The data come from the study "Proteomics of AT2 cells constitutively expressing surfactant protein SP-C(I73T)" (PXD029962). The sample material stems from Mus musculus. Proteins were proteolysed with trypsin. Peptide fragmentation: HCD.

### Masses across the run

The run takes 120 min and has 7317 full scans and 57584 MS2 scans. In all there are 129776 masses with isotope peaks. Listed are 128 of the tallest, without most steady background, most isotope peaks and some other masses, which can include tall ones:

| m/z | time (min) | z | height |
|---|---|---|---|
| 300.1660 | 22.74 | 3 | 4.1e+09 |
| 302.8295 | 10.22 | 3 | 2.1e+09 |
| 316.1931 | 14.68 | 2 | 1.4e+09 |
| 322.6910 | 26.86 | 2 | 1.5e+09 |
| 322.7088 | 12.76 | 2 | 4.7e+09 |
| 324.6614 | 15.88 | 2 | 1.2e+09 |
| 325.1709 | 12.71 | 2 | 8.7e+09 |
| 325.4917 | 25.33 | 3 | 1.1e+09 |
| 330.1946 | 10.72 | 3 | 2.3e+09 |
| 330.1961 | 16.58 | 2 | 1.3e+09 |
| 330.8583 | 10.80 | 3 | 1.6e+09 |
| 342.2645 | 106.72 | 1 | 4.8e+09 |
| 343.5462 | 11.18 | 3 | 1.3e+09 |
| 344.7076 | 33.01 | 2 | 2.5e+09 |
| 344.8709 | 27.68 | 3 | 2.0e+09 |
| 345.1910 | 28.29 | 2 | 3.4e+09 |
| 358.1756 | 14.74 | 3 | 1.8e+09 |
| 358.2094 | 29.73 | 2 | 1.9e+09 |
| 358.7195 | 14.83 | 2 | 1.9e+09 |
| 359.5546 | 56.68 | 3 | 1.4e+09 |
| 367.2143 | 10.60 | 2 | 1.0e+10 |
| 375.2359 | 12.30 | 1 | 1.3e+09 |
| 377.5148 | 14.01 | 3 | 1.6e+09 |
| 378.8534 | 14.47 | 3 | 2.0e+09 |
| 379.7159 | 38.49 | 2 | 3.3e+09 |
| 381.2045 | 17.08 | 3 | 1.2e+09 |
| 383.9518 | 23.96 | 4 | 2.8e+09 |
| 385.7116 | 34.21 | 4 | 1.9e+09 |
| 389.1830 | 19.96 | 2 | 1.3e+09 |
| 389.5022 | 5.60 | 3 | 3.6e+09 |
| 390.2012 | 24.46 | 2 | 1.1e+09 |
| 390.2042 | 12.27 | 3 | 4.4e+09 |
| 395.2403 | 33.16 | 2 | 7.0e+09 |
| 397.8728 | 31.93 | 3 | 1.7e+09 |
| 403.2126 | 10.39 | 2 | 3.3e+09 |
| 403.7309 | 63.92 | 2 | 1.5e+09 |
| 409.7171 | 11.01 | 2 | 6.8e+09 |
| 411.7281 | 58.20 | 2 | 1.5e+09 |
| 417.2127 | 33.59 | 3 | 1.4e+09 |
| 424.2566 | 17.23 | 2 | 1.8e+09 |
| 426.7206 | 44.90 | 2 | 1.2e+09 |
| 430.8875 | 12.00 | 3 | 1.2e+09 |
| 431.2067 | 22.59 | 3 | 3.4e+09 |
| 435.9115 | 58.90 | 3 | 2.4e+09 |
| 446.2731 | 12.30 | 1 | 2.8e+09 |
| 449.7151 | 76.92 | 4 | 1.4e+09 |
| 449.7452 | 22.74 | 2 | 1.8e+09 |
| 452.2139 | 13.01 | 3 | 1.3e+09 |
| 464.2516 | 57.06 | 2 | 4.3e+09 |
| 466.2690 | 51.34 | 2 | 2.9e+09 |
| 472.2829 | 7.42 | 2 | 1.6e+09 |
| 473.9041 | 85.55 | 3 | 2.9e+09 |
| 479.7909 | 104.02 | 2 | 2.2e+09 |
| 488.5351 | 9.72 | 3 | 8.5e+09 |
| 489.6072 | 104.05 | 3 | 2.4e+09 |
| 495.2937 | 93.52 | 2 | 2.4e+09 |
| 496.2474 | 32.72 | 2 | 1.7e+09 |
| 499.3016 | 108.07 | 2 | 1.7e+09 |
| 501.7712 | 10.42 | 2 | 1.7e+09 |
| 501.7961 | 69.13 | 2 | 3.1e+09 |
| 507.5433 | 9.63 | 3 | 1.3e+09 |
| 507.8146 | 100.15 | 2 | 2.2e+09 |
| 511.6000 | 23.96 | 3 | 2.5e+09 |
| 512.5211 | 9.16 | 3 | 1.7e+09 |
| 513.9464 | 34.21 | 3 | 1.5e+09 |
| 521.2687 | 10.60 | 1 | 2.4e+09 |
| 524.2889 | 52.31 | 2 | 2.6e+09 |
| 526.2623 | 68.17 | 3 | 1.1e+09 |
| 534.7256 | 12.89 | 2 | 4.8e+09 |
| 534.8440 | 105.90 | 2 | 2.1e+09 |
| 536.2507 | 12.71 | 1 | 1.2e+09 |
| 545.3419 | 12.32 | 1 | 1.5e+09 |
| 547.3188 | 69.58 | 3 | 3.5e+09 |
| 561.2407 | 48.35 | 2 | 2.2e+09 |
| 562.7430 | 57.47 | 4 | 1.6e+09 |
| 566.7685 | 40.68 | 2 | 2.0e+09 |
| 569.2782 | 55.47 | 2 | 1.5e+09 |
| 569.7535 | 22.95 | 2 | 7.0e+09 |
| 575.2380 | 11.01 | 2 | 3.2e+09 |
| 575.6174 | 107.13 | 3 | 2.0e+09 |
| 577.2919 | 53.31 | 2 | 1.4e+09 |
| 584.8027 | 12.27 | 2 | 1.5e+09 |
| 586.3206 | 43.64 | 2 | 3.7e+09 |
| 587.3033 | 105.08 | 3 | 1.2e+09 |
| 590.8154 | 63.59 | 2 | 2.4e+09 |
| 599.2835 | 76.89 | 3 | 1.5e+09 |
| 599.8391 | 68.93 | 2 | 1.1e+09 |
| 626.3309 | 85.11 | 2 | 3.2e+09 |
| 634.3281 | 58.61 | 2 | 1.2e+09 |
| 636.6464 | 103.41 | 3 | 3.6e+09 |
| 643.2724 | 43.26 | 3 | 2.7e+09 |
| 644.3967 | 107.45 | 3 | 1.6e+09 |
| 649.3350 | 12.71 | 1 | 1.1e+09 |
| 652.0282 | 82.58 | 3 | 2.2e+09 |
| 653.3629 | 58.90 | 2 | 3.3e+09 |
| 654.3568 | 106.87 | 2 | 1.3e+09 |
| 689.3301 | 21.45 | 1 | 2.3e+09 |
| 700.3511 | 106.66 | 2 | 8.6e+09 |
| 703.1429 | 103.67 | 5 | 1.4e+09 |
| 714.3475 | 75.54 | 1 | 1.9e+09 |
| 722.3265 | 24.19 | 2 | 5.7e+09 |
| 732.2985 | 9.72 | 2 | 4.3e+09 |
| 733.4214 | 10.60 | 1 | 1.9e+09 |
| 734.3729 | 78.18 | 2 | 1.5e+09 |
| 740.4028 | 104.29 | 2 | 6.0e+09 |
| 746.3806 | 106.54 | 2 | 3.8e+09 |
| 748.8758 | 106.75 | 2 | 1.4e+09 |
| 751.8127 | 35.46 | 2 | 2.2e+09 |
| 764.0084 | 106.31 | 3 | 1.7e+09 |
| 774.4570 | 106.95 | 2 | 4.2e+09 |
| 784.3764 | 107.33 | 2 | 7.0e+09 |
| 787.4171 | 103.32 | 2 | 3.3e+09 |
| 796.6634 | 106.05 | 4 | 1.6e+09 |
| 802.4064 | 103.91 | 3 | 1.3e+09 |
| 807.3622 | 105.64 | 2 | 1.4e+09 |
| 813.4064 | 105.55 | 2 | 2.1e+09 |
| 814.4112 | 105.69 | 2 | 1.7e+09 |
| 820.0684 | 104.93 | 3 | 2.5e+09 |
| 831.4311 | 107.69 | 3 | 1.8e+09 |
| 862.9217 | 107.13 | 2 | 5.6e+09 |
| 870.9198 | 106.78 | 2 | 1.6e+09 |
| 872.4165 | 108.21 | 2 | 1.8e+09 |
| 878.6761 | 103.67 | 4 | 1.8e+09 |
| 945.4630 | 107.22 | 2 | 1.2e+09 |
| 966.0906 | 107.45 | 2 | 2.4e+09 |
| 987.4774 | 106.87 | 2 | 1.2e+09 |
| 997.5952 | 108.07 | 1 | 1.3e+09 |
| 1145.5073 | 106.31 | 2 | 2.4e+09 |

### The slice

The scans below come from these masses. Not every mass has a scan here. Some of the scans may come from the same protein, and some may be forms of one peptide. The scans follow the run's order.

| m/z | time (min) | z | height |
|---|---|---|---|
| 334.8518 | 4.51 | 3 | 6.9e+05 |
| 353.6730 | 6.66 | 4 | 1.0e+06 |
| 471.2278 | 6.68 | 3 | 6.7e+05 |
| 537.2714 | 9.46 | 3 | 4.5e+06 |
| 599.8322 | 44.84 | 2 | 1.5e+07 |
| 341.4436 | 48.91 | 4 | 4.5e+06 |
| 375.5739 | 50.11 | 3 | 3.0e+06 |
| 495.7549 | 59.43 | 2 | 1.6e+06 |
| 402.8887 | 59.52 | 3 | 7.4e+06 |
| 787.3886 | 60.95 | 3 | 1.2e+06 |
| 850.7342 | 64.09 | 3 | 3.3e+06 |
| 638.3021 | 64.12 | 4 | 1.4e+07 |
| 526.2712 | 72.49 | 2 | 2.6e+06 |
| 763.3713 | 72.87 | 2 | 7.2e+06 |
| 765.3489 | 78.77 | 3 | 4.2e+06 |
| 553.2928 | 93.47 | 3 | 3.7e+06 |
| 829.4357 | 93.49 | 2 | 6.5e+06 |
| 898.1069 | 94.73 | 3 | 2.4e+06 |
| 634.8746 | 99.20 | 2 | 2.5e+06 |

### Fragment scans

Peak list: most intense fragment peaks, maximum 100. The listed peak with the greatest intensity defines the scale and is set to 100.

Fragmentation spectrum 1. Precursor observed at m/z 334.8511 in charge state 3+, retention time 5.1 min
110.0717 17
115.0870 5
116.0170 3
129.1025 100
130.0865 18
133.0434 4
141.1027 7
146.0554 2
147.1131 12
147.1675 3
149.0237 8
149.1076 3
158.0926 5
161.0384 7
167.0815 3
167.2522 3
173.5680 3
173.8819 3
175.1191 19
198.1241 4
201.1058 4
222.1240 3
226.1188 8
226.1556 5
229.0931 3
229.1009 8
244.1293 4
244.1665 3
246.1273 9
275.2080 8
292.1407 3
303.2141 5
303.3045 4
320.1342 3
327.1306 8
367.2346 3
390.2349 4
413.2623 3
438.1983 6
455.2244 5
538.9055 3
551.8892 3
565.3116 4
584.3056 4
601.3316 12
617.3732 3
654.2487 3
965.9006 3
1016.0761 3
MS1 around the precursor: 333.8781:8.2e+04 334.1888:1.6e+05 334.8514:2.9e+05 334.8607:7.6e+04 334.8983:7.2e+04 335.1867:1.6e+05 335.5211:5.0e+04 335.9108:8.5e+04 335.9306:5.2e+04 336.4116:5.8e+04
Fragment annotation: none made
Match: no reliable match

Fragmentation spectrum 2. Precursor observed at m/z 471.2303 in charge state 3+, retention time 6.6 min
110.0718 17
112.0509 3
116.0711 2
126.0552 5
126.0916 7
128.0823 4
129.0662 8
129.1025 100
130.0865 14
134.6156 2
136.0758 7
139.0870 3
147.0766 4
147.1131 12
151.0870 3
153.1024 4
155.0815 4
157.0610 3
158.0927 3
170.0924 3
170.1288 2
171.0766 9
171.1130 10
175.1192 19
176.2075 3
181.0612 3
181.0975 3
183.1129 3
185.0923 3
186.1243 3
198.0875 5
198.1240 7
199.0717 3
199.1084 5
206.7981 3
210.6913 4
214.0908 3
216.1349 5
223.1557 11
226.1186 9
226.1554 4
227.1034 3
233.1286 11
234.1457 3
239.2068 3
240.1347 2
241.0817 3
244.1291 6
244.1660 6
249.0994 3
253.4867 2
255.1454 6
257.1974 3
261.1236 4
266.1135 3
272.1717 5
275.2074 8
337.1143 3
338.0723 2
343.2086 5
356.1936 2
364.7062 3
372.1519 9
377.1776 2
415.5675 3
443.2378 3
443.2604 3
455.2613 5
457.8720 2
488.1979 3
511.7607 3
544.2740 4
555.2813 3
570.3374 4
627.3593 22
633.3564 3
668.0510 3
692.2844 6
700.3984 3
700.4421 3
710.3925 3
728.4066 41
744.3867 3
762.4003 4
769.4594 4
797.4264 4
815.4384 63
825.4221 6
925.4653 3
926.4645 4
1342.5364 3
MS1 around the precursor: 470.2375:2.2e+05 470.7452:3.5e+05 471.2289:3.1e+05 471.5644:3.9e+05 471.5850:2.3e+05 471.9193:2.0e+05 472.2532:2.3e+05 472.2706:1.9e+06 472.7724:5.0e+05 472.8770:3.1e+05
Fragment annotation:
y1-18	129.1025
y1-17	130.0865
y1	147.1131
b4-18	372.1519
y2	275.2074
imm Y	136.0758
b2-18	198.0875
y6	762.4003
y7 iso1	926.4645
y8(2+)	511.7607
y7	925.4653
y6-18	744.3867
y5	633.3564
y9(2+)	555.2813
b2-17	199.0717
y2-18	257.1974
Match: QSSSPYEDKDKK [90%]

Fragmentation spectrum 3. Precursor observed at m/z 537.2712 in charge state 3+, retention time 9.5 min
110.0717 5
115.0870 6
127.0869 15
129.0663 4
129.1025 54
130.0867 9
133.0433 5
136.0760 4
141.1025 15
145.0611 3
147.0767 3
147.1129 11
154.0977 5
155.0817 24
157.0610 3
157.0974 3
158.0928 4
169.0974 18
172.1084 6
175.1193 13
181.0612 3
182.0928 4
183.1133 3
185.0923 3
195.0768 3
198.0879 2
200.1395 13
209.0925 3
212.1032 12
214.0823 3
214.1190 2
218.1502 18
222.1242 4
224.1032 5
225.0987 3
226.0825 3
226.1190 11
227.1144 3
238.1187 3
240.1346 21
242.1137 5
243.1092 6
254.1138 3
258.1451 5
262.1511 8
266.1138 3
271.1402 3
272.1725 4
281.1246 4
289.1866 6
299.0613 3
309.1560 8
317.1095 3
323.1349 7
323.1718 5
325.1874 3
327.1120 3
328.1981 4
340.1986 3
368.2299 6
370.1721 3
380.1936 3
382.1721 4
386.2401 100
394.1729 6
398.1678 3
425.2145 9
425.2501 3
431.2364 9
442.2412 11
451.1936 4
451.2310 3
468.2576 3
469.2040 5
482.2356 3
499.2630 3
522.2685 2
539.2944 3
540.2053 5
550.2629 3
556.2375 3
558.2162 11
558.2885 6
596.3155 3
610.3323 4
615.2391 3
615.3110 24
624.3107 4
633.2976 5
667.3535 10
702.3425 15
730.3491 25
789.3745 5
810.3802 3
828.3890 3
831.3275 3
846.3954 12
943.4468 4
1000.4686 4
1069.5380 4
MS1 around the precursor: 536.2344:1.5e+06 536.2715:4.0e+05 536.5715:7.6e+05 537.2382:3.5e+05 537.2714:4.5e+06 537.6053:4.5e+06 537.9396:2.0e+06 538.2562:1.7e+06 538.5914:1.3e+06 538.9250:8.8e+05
Fragment annotation:
y4	386.2401
y1-18	129.1025
y7	615.3110
int(PAA)	240.1346
y2	218.1502
y8	702.3425
b2	200.1395
y10	846.3954
int(GPG)	212.1032
b4	442.2412
int(PAG)	226.1190
y1	147.1129
b7	667.3535
b4-17	425.2145
y1-17	130.0867
y3	289.1866
y4-18	368.2299
y6	558.2885
y9	789.3745
y15-17(2+)	633.2976
int(PGS-18)	224.1032
int(PAGP)	323.1718
int(PGS)	242.1137
y11	943.4468
b6	610.3323
b3	328.1981
y12	1000.4686
b5	539.2944
int(SGGD)	317.1095
int(PAGPG)	380.1936
int(KQNP)	468.2576
b2-17	183.1133
y10-18	828.3890
b5-17	522.2685
Match: AKQNPAGPGSSGGDPAAK [99%]

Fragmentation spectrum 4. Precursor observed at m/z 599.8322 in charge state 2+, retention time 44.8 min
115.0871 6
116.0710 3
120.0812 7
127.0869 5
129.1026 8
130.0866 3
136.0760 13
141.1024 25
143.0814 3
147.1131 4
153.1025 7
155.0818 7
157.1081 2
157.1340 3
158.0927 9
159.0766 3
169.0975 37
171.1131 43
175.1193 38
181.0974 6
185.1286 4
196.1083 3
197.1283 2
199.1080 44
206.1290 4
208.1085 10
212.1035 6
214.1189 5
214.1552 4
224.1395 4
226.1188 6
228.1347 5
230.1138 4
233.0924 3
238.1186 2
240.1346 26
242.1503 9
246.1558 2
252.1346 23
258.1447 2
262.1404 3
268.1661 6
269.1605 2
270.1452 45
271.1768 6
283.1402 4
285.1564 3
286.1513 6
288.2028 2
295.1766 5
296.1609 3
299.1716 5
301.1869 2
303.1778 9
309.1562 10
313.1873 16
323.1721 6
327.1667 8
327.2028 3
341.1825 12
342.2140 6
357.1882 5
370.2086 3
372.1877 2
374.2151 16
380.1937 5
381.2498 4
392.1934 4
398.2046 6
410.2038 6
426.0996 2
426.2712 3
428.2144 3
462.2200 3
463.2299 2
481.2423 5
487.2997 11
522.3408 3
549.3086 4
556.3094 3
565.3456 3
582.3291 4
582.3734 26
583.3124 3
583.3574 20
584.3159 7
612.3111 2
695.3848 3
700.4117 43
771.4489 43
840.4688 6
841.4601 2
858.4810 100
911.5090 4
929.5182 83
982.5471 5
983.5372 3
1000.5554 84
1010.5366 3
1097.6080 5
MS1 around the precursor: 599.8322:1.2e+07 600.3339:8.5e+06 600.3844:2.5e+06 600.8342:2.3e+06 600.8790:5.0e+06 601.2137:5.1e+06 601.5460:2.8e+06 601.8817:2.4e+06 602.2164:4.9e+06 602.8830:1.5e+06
Fragment annotation:
y9	858.4810
y11	1000.5554
y10	929.5182
b3	270.1452
b2	199.1080
a2	171.1131
y7	700.4117
y8	771.4489
y1	175.1193
int(PA)	169.0975
int(PAA)	240.1346
int(PA-28)	141.1024
b3-18	252.1346
y4	374.2151
a4	313.1873
b4	341.1825
y5	487.2997
a3	242.1503
y1-17	158.0927
y3	303.1778
int(PAAS)	327.1667
y6-17	584.3159
y3-17	286.1513
b4-18	323.1721
int(AAS-18)	212.1035
b2-18	181.0974
b5-18	410.2038
int(AA-28)	115.0871
int(PAASA)	398.2046
y9-18	840.4688
int(NL)	228.1347
y4-17	357.1882
y11-18	982.5471
int(NLA)	299.1716
y12	1097.6080
int(VN)	214.1189
b6-18	481.2423
y10-18	911.5090
int(AAS)	230.1138
int(LA)	185.1286
y12(2+)	549.3086
int(AVN)	285.1564
int(LA-28)	157.1340
b5	428.2144
y11-17	983.5372
int(AS)	159.0766
int(VNL)	327.2028
int(AA)	143.0814
y9-17	841.4601
y1-18	157.1081
int(SAVN)	372.1877
y2	246.1558
int(SAV)	258.1447
Match: TPAASAVNLAGAR [99%]

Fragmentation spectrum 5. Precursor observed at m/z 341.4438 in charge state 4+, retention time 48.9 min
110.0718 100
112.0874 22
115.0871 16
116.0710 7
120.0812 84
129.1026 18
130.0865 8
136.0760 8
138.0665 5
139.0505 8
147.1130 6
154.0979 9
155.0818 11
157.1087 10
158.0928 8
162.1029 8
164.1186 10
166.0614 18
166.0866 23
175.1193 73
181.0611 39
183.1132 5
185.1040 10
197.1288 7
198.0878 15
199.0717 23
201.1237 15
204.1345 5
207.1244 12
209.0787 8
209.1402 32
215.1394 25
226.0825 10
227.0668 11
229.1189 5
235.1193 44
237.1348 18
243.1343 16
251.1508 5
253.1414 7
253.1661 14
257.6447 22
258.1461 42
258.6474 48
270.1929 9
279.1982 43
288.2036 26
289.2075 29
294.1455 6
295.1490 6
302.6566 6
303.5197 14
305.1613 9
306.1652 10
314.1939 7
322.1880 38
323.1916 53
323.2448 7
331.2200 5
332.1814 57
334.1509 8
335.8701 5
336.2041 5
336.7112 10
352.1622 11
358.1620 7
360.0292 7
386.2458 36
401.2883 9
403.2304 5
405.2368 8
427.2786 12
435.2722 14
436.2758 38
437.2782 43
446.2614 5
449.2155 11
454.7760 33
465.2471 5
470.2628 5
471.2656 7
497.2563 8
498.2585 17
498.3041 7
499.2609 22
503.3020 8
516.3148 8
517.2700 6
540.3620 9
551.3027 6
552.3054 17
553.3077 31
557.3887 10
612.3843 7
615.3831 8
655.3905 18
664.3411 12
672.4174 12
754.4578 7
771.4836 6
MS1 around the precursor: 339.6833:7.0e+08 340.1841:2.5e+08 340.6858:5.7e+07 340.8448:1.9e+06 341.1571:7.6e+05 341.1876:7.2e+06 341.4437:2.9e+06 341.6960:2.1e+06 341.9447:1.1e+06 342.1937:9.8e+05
Fragment annotation:
imm H	110.0718
y1	175.1193
y4(2+)	279.1982
y6(2+)	386.2458
y7(2+)	454.7760
a2	215.1394
imm R-17	112.0874
y5-17	655.3905
y9-17(2+)	552.3054
b2	243.1343
y7(3+)	303.5197
y5	672.4174
y3-17	427.2786
int(DPHV)	449.2155
int(HVD)	352.1622
y4	557.3887
y5(2+)	336.7112
y1-18	157.1087
y4-17	540.3620
y8(2+)	503.3020
y1-17	158.0928
b3	358.1620
int(DIIR)	498.3041
y6-17	754.4578
y2-17	314.1939
y6	771.4836
y8(3+) iso1	336.2041
y2	331.2200
int(HVDI)	465.2471
y8(3+)	335.8701
y7-17(2+)	446.2614
Match: LEDPHVDIIRR [99%]

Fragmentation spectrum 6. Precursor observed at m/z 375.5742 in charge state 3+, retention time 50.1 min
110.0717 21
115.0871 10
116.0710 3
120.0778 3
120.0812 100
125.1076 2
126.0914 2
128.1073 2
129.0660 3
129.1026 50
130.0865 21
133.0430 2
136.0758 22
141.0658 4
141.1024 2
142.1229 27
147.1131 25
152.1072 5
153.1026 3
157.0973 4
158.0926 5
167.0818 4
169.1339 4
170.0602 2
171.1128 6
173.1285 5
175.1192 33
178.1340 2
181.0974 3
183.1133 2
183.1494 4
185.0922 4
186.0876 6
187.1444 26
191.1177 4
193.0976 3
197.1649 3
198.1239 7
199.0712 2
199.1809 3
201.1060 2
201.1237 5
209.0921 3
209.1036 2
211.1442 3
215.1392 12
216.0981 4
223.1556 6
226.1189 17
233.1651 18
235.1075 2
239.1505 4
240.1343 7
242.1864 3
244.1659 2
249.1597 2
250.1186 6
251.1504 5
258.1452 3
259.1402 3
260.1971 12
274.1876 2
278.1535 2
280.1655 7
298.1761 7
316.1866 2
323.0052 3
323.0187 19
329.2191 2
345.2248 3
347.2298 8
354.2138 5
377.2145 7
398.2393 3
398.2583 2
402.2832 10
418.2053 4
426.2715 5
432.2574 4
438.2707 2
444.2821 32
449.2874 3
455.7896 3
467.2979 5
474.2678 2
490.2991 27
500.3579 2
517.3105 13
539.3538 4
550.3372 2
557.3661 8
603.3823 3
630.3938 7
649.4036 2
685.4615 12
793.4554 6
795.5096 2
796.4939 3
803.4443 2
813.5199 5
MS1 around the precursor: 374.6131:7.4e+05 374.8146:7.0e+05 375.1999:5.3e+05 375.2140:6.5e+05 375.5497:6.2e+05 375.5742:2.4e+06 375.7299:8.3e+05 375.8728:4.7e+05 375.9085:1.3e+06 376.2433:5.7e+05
Fragment annotation:
y1-18	129.1026
y4	444.2821
a2	187.1444
y1	147.1131
y1-17	130.0865
y2	260.1971
b2	215.1392
y6	685.4615
y5	557.3661
y3	347.2298
int(LPS-18)	280.1655
int(LPS)	298.1761
int(PQKL)	467.2979
y4-18	426.2715
y7	813.5199
int(PQK)	354.2138
y5-18	539.3538
y2-18	242.1864
y8(2+)	455.7896
y7-17	796.4939
y7-18(2+)	398.2583
y7-18	795.5096
b5-18	550.3372
y3-18	329.2191
Match: ITPQKLPSLK [99%]

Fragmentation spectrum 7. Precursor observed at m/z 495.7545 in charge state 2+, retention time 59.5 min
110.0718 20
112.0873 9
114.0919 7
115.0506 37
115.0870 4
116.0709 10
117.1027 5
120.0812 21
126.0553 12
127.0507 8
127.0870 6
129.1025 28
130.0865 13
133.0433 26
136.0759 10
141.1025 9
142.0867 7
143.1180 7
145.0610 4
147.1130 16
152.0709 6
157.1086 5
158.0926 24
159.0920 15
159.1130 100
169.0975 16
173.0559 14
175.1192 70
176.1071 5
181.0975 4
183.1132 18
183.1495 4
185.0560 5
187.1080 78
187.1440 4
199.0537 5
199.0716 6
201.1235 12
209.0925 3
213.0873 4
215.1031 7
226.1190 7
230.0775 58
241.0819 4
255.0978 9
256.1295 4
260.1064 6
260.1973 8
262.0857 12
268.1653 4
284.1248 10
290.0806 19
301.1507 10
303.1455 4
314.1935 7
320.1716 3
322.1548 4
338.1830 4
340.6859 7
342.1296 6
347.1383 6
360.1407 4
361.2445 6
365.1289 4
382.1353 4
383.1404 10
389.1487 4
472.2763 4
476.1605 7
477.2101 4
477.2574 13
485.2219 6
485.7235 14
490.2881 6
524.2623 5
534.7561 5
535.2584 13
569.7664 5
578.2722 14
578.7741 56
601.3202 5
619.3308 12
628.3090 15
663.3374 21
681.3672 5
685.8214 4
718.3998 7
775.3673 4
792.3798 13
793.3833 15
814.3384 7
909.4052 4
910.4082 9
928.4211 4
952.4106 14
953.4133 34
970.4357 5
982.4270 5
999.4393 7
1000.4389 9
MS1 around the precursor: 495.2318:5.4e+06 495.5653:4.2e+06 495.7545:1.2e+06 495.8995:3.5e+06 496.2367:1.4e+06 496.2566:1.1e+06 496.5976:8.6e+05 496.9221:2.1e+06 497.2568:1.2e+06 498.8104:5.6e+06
Fragment annotation:
y1-18	129.1025
y1	147.1130
y1-17	130.0865
y5	619.3308
a1	116.0709
b2-18	255.0978
y2	260.1973
y6	718.3998
y4	490.2881
y3	361.2445
y5-18	601.3202
y4-18	472.2763
Match: [Acetyl]-TEVEETLK [90%]

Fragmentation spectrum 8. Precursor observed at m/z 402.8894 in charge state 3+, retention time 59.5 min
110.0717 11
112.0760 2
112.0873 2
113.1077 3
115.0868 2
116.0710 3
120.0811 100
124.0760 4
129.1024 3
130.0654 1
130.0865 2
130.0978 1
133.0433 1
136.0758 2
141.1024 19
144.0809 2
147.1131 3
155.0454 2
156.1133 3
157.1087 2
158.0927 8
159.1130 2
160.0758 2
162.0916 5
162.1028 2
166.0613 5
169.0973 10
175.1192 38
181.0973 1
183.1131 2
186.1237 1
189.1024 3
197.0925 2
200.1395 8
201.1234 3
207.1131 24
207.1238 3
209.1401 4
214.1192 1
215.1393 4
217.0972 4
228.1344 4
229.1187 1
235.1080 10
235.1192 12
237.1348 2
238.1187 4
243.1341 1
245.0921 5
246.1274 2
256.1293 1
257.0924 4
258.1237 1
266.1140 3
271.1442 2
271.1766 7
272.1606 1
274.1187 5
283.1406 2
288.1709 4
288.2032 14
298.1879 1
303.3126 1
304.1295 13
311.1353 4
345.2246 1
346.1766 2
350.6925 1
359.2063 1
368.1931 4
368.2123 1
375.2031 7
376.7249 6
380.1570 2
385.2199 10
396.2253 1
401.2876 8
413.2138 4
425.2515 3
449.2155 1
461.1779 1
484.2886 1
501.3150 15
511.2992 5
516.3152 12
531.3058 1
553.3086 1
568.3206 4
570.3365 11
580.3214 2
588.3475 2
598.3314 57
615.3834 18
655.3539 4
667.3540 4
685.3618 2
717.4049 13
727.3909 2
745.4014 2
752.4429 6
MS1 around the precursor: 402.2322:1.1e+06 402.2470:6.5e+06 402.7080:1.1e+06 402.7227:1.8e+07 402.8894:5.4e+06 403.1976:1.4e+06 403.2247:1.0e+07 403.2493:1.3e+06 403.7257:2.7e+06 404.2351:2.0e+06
Against scan 5, this peptide measures about 156.10 Da lighter. Recurring here: that scan's b2 and y1. Shifted by that mass, divided by the ion's charge: that scan's y4 to 401.2876 (y3 here), y5 to 516.3152 (y4 here), y6 to 615.3834 (y5 here), y7(2+) to 376.7249 (y6(2+) here), y8(2+) to 425.2515 (y7(2+) here).
Fragment annotation:
y1	175.1192
y5	615.3834
y2	288.2032
y4	516.3152
imm H	110.0717
y3	401.2876
y1-17	158.0927
y2-17	271.1766
y6(2+)	376.7249
y6	752.4429
a2	215.1393
y7(2+)	425.2515
imm R-17	112.0873
b6(2+)	346.1766
y1-18	157.1087
y6-17(2+)	368.2123
b2	243.1341
int(DPHV)	449.2155
Match: LEDPHVDIIR [99%]

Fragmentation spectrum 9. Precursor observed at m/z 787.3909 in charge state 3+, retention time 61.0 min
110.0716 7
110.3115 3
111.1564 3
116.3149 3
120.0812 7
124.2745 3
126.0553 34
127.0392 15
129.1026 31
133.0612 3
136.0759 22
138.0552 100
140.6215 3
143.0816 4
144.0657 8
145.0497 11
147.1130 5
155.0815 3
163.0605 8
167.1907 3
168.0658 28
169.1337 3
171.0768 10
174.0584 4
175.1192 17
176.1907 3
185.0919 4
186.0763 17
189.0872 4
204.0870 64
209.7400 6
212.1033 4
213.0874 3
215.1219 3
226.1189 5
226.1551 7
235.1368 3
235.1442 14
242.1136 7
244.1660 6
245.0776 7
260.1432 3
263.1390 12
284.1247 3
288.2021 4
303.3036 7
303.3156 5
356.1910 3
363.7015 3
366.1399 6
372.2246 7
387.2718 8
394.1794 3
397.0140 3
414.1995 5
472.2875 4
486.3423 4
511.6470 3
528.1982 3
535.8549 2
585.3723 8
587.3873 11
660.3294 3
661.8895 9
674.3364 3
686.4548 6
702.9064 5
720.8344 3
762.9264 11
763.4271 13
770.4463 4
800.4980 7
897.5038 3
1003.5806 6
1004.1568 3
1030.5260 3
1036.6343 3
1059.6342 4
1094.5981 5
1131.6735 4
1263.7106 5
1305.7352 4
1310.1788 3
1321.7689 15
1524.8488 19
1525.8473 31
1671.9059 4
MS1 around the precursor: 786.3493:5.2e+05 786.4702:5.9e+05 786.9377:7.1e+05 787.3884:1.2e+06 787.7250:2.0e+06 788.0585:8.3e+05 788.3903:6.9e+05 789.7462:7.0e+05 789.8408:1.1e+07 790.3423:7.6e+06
Fragment annotation:
HexNAc fragment oxonium	138.0552
HexNAc oxonium	204.0870
Y1 iso1	1525.8473
HexNAc-2H2O oxonium	168.0658
imm Y	136.0759
Y1	1524.8488
y1	175.1192
HexNAc-H2O oxonium	186.0763
Y0	1321.7689
a2	235.1442
Y1(2+) iso1	763.4271
b2	263.1390
Y1(2+)	762.9264
y5	587.3873
y3	387.2718
HexNAc fragment oxonium	144.0657
y7	800.4980
HexHexNAc oxonium	366.1399
y6	686.4548
y2	288.2021
y4	486.3423
y9	1059.6342
int(MK)	260.1432
b3	394.1794
Match: VYMKNVTVVLR carrying about 1038 Da of N-glycan of unsettled composition [90%]

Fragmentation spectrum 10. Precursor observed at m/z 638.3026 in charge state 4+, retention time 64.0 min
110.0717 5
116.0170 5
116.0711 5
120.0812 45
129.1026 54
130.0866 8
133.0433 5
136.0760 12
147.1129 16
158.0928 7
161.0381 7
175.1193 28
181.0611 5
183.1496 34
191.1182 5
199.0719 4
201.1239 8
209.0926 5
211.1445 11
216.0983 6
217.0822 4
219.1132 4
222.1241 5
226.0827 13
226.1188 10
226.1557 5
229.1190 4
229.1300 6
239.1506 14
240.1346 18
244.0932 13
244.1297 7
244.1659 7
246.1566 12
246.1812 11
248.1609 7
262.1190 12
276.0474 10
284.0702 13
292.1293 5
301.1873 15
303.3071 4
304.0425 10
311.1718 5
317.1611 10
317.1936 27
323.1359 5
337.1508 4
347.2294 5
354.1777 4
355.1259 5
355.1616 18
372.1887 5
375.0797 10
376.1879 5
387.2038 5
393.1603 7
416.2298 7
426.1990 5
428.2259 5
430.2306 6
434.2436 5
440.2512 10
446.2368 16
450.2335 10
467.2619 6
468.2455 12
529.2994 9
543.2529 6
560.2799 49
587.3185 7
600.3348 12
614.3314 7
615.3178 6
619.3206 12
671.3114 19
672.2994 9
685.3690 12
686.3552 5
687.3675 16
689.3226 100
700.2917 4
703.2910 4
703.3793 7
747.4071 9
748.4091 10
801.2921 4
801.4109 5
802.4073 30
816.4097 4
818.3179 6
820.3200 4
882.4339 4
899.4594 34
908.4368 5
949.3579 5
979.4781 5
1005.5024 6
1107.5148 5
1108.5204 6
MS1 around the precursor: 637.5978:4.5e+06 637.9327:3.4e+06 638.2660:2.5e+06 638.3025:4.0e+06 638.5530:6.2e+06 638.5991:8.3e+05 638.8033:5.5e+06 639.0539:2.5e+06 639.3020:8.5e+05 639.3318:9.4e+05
Fragment annotation:
y6	689.3226
y5	560.2799
imm F	120.0812
y8	899.4594
int(PI-28)	183.1496
y7	802.4073
y1	175.1193
y3	317.1936
y6-18	671.3114
b3-17	355.1616
b2-17	240.1346
y4	446.2368
b2-18	239.1506
int(EN-18)	226.0827
int(EN)	244.0932
b4-17	468.2455
b6-18	685.3690
y2	246.1566
int(PI)	211.1445
y8(2+)	450.2335
y6-17	672.2994
int(DI-28)	201.1239
int(KD)	244.1297
y1-17	158.0928
b6	703.3793
b5-18	614.3314
int(EN-28)	216.0983
y5-17	543.2529
y2-17	229.1300
b5-17	615.3178
b4-18	467.2619
int(DIF)	376.1879
b6-17	686.3552
y4-18	428.2259
b3	372.1887
int(FA-28)	191.1182
int(DI)	229.1190
b3-18	354.1777
int(SE)	217.0822
int(SE-18)	199.0719
b7-18	816.4097
int(FA)	219.1132
y8-17	882.4339
Match: QKDIFAMDDKSENEPIENEAAR [90%]

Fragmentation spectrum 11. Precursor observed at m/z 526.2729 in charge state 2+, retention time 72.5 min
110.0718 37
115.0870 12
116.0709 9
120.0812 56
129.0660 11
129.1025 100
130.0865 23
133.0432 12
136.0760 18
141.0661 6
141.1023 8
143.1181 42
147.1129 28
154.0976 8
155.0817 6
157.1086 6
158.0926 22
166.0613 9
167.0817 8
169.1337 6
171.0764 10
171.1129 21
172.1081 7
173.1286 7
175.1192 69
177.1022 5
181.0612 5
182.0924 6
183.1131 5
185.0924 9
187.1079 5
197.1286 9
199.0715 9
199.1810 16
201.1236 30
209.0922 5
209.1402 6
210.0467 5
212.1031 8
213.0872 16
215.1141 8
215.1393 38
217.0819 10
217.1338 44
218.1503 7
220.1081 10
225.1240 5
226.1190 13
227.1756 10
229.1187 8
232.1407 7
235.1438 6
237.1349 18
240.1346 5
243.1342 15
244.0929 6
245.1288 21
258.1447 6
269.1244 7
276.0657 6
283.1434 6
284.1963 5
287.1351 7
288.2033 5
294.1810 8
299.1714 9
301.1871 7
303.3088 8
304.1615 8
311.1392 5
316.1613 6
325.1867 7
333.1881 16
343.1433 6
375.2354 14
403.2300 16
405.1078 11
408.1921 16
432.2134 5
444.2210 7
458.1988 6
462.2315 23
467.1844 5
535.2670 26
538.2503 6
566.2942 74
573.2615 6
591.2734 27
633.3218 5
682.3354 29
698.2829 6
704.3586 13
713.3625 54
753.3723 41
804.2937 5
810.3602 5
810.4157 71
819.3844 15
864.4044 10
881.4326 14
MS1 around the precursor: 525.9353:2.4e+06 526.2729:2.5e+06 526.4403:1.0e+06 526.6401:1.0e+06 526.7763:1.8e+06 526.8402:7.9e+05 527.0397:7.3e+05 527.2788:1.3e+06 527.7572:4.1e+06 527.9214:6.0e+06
Fragment annotation:
y1	175.1192
imm F	120.0812
a2	143.1181
y6	753.3723
y5	682.3354
y4	535.2670
y1-17	158.0926
b2	171.1129
y7	881.4326
y3	375.2354
imm C(cam)	133.0432
y7-17	864.4044
b3	299.1714
y1-18	157.1086
y2	288.2033
y7-18(2+)	432.2134
Match: GLQAFC[Carbamidomethyl]SLR [99%]

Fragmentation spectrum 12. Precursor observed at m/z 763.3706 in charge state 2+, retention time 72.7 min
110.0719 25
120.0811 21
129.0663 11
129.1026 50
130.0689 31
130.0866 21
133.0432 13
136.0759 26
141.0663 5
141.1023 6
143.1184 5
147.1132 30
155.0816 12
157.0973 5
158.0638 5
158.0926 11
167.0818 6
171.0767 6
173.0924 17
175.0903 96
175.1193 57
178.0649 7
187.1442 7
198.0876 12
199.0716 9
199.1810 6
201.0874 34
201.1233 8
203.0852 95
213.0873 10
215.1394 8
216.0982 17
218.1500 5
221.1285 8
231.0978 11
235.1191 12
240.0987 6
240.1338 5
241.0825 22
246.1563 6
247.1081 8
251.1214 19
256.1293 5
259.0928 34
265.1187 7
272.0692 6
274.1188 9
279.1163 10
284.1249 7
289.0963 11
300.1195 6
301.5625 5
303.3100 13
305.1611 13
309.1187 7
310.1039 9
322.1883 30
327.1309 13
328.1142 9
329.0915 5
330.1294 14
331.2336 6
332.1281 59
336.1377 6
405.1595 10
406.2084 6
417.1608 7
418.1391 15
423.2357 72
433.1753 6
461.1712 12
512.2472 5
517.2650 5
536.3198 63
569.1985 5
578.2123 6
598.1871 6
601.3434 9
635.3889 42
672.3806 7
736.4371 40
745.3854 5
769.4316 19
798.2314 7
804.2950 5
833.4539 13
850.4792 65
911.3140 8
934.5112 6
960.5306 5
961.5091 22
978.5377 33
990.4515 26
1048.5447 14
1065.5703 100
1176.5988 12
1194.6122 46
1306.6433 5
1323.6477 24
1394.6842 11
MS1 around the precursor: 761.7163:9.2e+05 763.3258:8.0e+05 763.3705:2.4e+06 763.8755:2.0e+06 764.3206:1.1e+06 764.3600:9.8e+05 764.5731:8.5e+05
Fragment annotation:
y9	1065.5703
a2	175.0903
b2	203.0852
y3	423.2357
y7	850.4792
y4	536.3198
b3	332.1281
y1	175.1193
y10	1194.6122
y5	635.3889
y6	736.4371
int(EE)	259.0928
int(AE)	201.0874
y8	978.5377
y2	322.1883
y11	1323.6477
int(EE-18)	241.0825
y8-17	961.5091
imm F	120.0811
int(SQ)	216.0982
int(AE-28)	173.0924
y9-17	1048.5447
int(AEE)	330.1294
y7-17	833.4539
y2-17	305.1611
y10-18	1176.5988
b4	461.1712
int(SQ-18)	198.0876
y1-17	158.0926
y12	1394.6842
int(EE-28)	231.0978
int(LT)	215.1394
int(TV)	201.1233
int(AEES)	417.1608
int(LT-28)	187.1442
y3-17	406.2084
a4	433.1753
y8-18	960.5306
Match: MAEESQNTVLTFR [99%]

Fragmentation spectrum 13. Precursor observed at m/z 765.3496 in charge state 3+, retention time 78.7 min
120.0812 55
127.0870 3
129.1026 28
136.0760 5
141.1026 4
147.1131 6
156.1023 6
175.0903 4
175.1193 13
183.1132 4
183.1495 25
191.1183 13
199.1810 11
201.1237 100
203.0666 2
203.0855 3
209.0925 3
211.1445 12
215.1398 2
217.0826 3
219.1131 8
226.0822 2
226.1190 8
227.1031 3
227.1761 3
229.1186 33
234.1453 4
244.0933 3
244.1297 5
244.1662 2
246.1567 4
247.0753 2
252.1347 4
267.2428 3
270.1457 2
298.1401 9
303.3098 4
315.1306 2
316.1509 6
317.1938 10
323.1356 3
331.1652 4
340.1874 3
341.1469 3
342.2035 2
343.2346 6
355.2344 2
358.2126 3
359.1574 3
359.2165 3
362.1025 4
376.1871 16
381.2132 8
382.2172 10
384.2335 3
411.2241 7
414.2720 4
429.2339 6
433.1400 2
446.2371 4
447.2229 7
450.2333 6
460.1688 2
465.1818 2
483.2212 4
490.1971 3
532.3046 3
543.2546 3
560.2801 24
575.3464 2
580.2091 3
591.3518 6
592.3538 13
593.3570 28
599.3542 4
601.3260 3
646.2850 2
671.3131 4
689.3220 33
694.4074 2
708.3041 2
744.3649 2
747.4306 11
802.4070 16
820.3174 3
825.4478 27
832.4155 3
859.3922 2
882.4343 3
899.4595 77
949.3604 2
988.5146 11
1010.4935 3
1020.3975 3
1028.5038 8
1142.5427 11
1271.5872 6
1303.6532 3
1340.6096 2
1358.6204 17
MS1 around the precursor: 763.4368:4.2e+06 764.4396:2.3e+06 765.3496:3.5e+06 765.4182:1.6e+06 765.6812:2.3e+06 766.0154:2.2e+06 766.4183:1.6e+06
Relative to scan 10, the neutral mass is about 256.15 Da lighter. Recurring here: scan 10's y2, y3, y4, y5, y6, y7, y8 and y8(2+). Moved by the same mass: that scan's b6 to 447.2229 (b4 here).
Fragment annotation:
a2	201.1237
y8	899.4595
imm F	120.0812
y6	689.3220
b2	229.1186
int(PI-28)	183.1495
y5	560.2801
y12	1358.6204
b3	376.1871
y7	802.4070
int(FA-28)	191.1183
y1	175.1193
int(PI)	211.1445
y10	1142.5427
y3	317.1938
y9	1028.5038
int(FA)	219.1131
b4	447.2229
y11	1271.5872
y8(2+)	450.2333
int(DK)	244.1297
int(MDD)	362.1025
y4	446.2371
int(AM-28)	175.0903
y2	246.1567
y6-18	671.3131
int(EN)	244.0933
int(NEP-18)	323.1356
int(EPI)	340.1874
int(DDK)	359.1574
int(NEP)	341.1469
int(EP)	227.1031
int(EP-18)	209.0925
int(AM)	203.0855
int(MDDK)	490.1971
y8-17	882.4343
y5-17	543.2546
y9-18	1010.4935
int(SE)	217.0826
y12-18	1340.6096
int(EN-18)	226.0822
int(MD)	247.0753
int(FAMD)	465.1818
int(AMDD)	433.1400
int(NEA)	315.1306
int(SENE)	460.1688
Match: DIFAMDDKSENEPIENEAAR [99%]

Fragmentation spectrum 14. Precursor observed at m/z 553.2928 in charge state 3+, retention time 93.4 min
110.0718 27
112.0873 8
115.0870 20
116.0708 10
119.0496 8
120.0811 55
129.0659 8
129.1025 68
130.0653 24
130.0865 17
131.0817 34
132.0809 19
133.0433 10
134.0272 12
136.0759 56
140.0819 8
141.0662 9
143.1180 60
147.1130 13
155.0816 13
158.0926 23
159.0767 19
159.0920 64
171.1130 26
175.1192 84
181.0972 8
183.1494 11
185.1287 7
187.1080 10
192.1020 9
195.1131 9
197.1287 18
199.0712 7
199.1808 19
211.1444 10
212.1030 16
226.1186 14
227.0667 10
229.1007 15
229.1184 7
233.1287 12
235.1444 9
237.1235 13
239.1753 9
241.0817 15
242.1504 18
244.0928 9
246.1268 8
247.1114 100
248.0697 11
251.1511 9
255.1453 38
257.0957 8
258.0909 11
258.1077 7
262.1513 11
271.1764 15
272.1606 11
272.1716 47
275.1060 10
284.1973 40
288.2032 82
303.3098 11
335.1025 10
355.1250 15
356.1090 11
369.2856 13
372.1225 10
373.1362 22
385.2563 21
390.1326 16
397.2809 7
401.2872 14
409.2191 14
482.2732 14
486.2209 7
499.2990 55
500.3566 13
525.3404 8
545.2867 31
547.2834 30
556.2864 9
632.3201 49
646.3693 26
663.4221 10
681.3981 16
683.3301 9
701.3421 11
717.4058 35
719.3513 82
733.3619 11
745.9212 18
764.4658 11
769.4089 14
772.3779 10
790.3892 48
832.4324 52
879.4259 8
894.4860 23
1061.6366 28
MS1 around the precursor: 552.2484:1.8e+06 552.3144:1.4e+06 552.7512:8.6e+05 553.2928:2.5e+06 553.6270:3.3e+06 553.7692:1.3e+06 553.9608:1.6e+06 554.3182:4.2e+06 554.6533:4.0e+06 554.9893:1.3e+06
Fragment annotation:
y1	175.1192
y6	719.3513
a2	143.1180
y5	632.3201
y7	790.3892
y2	272.1716
b3	284.1973
y2-17	255.1453
y4	545.2867
parent-18(3+)	547.2834
b2	171.1130
y1-17	158.0926
int(QED)	373.1362
y3	385.2563
int(QED-18)	355.1250
b7	769.4089
a4	369.2856
y6-18	701.3421
int(SSC[Carbamidomethyl])	335.1025
y7-18	772.3779
imm C(cam)	133.0433
imm R-17	112.0873
b5	525.3404
b4	397.2809
int(IQED)	486.2209
Match: LGLIQEDVASSC[Carbamidomethyl]IPR [99%]

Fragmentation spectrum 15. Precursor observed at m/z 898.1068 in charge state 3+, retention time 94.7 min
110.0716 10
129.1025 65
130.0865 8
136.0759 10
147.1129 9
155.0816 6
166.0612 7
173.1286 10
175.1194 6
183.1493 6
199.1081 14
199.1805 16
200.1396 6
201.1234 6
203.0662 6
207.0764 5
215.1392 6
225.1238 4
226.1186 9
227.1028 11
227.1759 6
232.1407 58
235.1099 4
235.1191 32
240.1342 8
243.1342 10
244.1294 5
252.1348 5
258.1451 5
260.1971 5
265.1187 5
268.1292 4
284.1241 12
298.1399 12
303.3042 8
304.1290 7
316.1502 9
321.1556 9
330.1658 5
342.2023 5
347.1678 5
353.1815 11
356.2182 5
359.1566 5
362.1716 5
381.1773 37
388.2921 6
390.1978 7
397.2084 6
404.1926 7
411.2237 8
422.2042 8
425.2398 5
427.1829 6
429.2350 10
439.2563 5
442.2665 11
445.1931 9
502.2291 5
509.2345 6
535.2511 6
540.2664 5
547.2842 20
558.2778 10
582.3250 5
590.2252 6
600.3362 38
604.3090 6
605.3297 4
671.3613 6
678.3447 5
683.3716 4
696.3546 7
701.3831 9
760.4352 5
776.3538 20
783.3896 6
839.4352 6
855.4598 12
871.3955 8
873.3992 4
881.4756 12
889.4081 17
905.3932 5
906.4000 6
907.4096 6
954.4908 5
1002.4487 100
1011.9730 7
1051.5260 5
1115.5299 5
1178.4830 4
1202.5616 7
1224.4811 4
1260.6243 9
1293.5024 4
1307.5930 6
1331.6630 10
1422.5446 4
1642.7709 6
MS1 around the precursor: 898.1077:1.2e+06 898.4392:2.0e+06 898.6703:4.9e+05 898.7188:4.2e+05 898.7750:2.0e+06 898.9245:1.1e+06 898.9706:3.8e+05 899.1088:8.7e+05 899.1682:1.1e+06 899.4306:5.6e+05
Fragment annotation:
y9	1002.4487
y2	232.1407
int(EPPG)	381.1773
y7	776.3538
y5	547.2842
a2	199.1805
int(PGE)	284.1241
int(LDS-18)	298.1399
b4	429.2350
int(DSLE)	445.1931
int(LDS)	316.1502
b4-18	411.2237
y11	1202.5616
int(PPGEPG)	535.2511
y1	175.1194
y8 iso2	907.4096
b6	671.3613
y8 iso1	906.4000
b2	227.1759
b10	1051.5260
y8	905.3932
y3	347.1678
int(PPG)	252.1348
b3	342.2023
y10	1115.5299
int(SLE)	330.1658
Match: LLDSLEPPGEPGPSTSIPENDTVDGR [98%]

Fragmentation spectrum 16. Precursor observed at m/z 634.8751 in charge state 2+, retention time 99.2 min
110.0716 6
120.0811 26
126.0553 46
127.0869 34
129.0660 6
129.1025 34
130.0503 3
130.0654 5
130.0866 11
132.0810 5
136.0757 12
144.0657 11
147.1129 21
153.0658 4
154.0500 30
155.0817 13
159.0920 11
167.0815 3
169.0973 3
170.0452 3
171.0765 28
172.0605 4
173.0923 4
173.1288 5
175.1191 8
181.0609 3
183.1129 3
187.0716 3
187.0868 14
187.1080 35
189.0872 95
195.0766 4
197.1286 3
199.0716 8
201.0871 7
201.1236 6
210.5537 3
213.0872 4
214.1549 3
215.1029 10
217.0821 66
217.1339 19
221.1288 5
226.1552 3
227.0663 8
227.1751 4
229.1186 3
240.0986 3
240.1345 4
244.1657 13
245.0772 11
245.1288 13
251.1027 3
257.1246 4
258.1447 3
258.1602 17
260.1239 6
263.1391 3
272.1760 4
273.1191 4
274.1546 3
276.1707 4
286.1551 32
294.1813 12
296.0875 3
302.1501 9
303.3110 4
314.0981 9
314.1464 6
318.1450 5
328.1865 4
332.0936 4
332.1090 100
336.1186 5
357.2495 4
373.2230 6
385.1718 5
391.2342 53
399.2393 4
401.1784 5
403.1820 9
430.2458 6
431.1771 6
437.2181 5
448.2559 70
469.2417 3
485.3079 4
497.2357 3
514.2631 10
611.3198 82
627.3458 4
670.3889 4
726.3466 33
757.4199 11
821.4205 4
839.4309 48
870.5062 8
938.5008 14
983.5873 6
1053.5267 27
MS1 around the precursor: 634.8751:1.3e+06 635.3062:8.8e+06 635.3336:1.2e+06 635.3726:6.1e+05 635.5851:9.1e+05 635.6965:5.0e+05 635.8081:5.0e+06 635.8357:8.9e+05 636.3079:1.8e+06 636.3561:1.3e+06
Fragment annotation:
y1-18	129.1025
b2	286.1551
y1	147.1129
a2	258.1602
y2	244.1657
y1-17	130.0866
imm W	159.0920
y7	757.4199
y8	870.5062
y9	983.5873
y6	670.3889
y3	357.2495
y4	485.3079
b3	399.2393
y2-18	226.1552
Match: VWIISGQQLPK [90%]
Probably mixed in: SEDVLDYGPFK (2+), giving b2 217.0821, y2 294.1813, b3 332.1090, y3 391.2342, b4 431.1771, y4 448.2559, y5 611.3198, y6 726.3466, y7 839.4309, y8 938.5008, y9 1053.5267

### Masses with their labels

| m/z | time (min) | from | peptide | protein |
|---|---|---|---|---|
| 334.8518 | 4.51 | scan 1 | unknown | - |
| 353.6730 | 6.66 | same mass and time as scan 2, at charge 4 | QSSSPYEDKDKK | Srrm2 |
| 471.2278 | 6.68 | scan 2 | QSSSPYEDKDKK | Srrm2 |
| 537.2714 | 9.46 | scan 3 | AKQNPAGPGSSGGDPAAK | Pawr |
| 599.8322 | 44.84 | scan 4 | TPAASAVNLAGAR | Srrm2 |
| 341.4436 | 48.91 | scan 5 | LEDPHVDIIRR | Tmem43 |
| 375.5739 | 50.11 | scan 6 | ITPQKLPSLK | Ap3m1 |
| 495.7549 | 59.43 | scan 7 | [Acetyl]-TEVEETLK | Dynlrb2 |
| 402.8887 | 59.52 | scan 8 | LEDPHVDIIR | Tmem43 |
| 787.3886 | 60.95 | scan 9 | VYMKNVTVVLR plus an N-glycan near 1038 Da; its composition is open | Lamp1 |
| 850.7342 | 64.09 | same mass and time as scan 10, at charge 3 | QKDIFAMDDKSENEPIENEAAR | Suclg2 |
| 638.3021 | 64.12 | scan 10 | QKDIFAMDDKSENEPIENEAAR | Suclg2 |
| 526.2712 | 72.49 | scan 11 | GLQAFC[Carbamidomethyl]SLR | Rasa1 |
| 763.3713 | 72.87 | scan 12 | MAEESQNTVLTFR | Aox3 |
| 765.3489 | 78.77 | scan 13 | DIFAMDDKSENEPIENEAAR | Suclg2 |
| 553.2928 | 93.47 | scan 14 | LGLIQEDVASSC[Carbamidomethyl]IPR | Srrm2 |
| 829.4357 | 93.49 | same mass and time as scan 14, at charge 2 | LGLIQEDVASSC[Carbamidomethyl]IPR | Srrm2 |
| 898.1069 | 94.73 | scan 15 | LLDSLEPPGEPGPSTSIPENDTVDGR | Tfg |
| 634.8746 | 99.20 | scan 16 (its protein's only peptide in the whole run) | VWIISGQQLPK | Plcd1 (rests on one peptide) |

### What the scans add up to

- Scans 2, 4 and 14: 3 peptides of Serine/arginine repetitive matrix protein 2 (Srrm2, Q8BTI8). These scans cover residues 330-341, 1133-1147 and 2241-2253 of its 2703 residues.
- Scans 5 and 8: 2 peptides of Transmembrane protein 43 (Tmem43, Q9DBS1). These scans cover residues 211-221 of its 400 residues.
- Scans 10 and 13: 2 peptides of Succinate--CoA ligase [GDP-forming] subunit beta, mitochondrial (Suclg2, Q9Z2I8). These scans cover residues 271-292 of its 433 residues.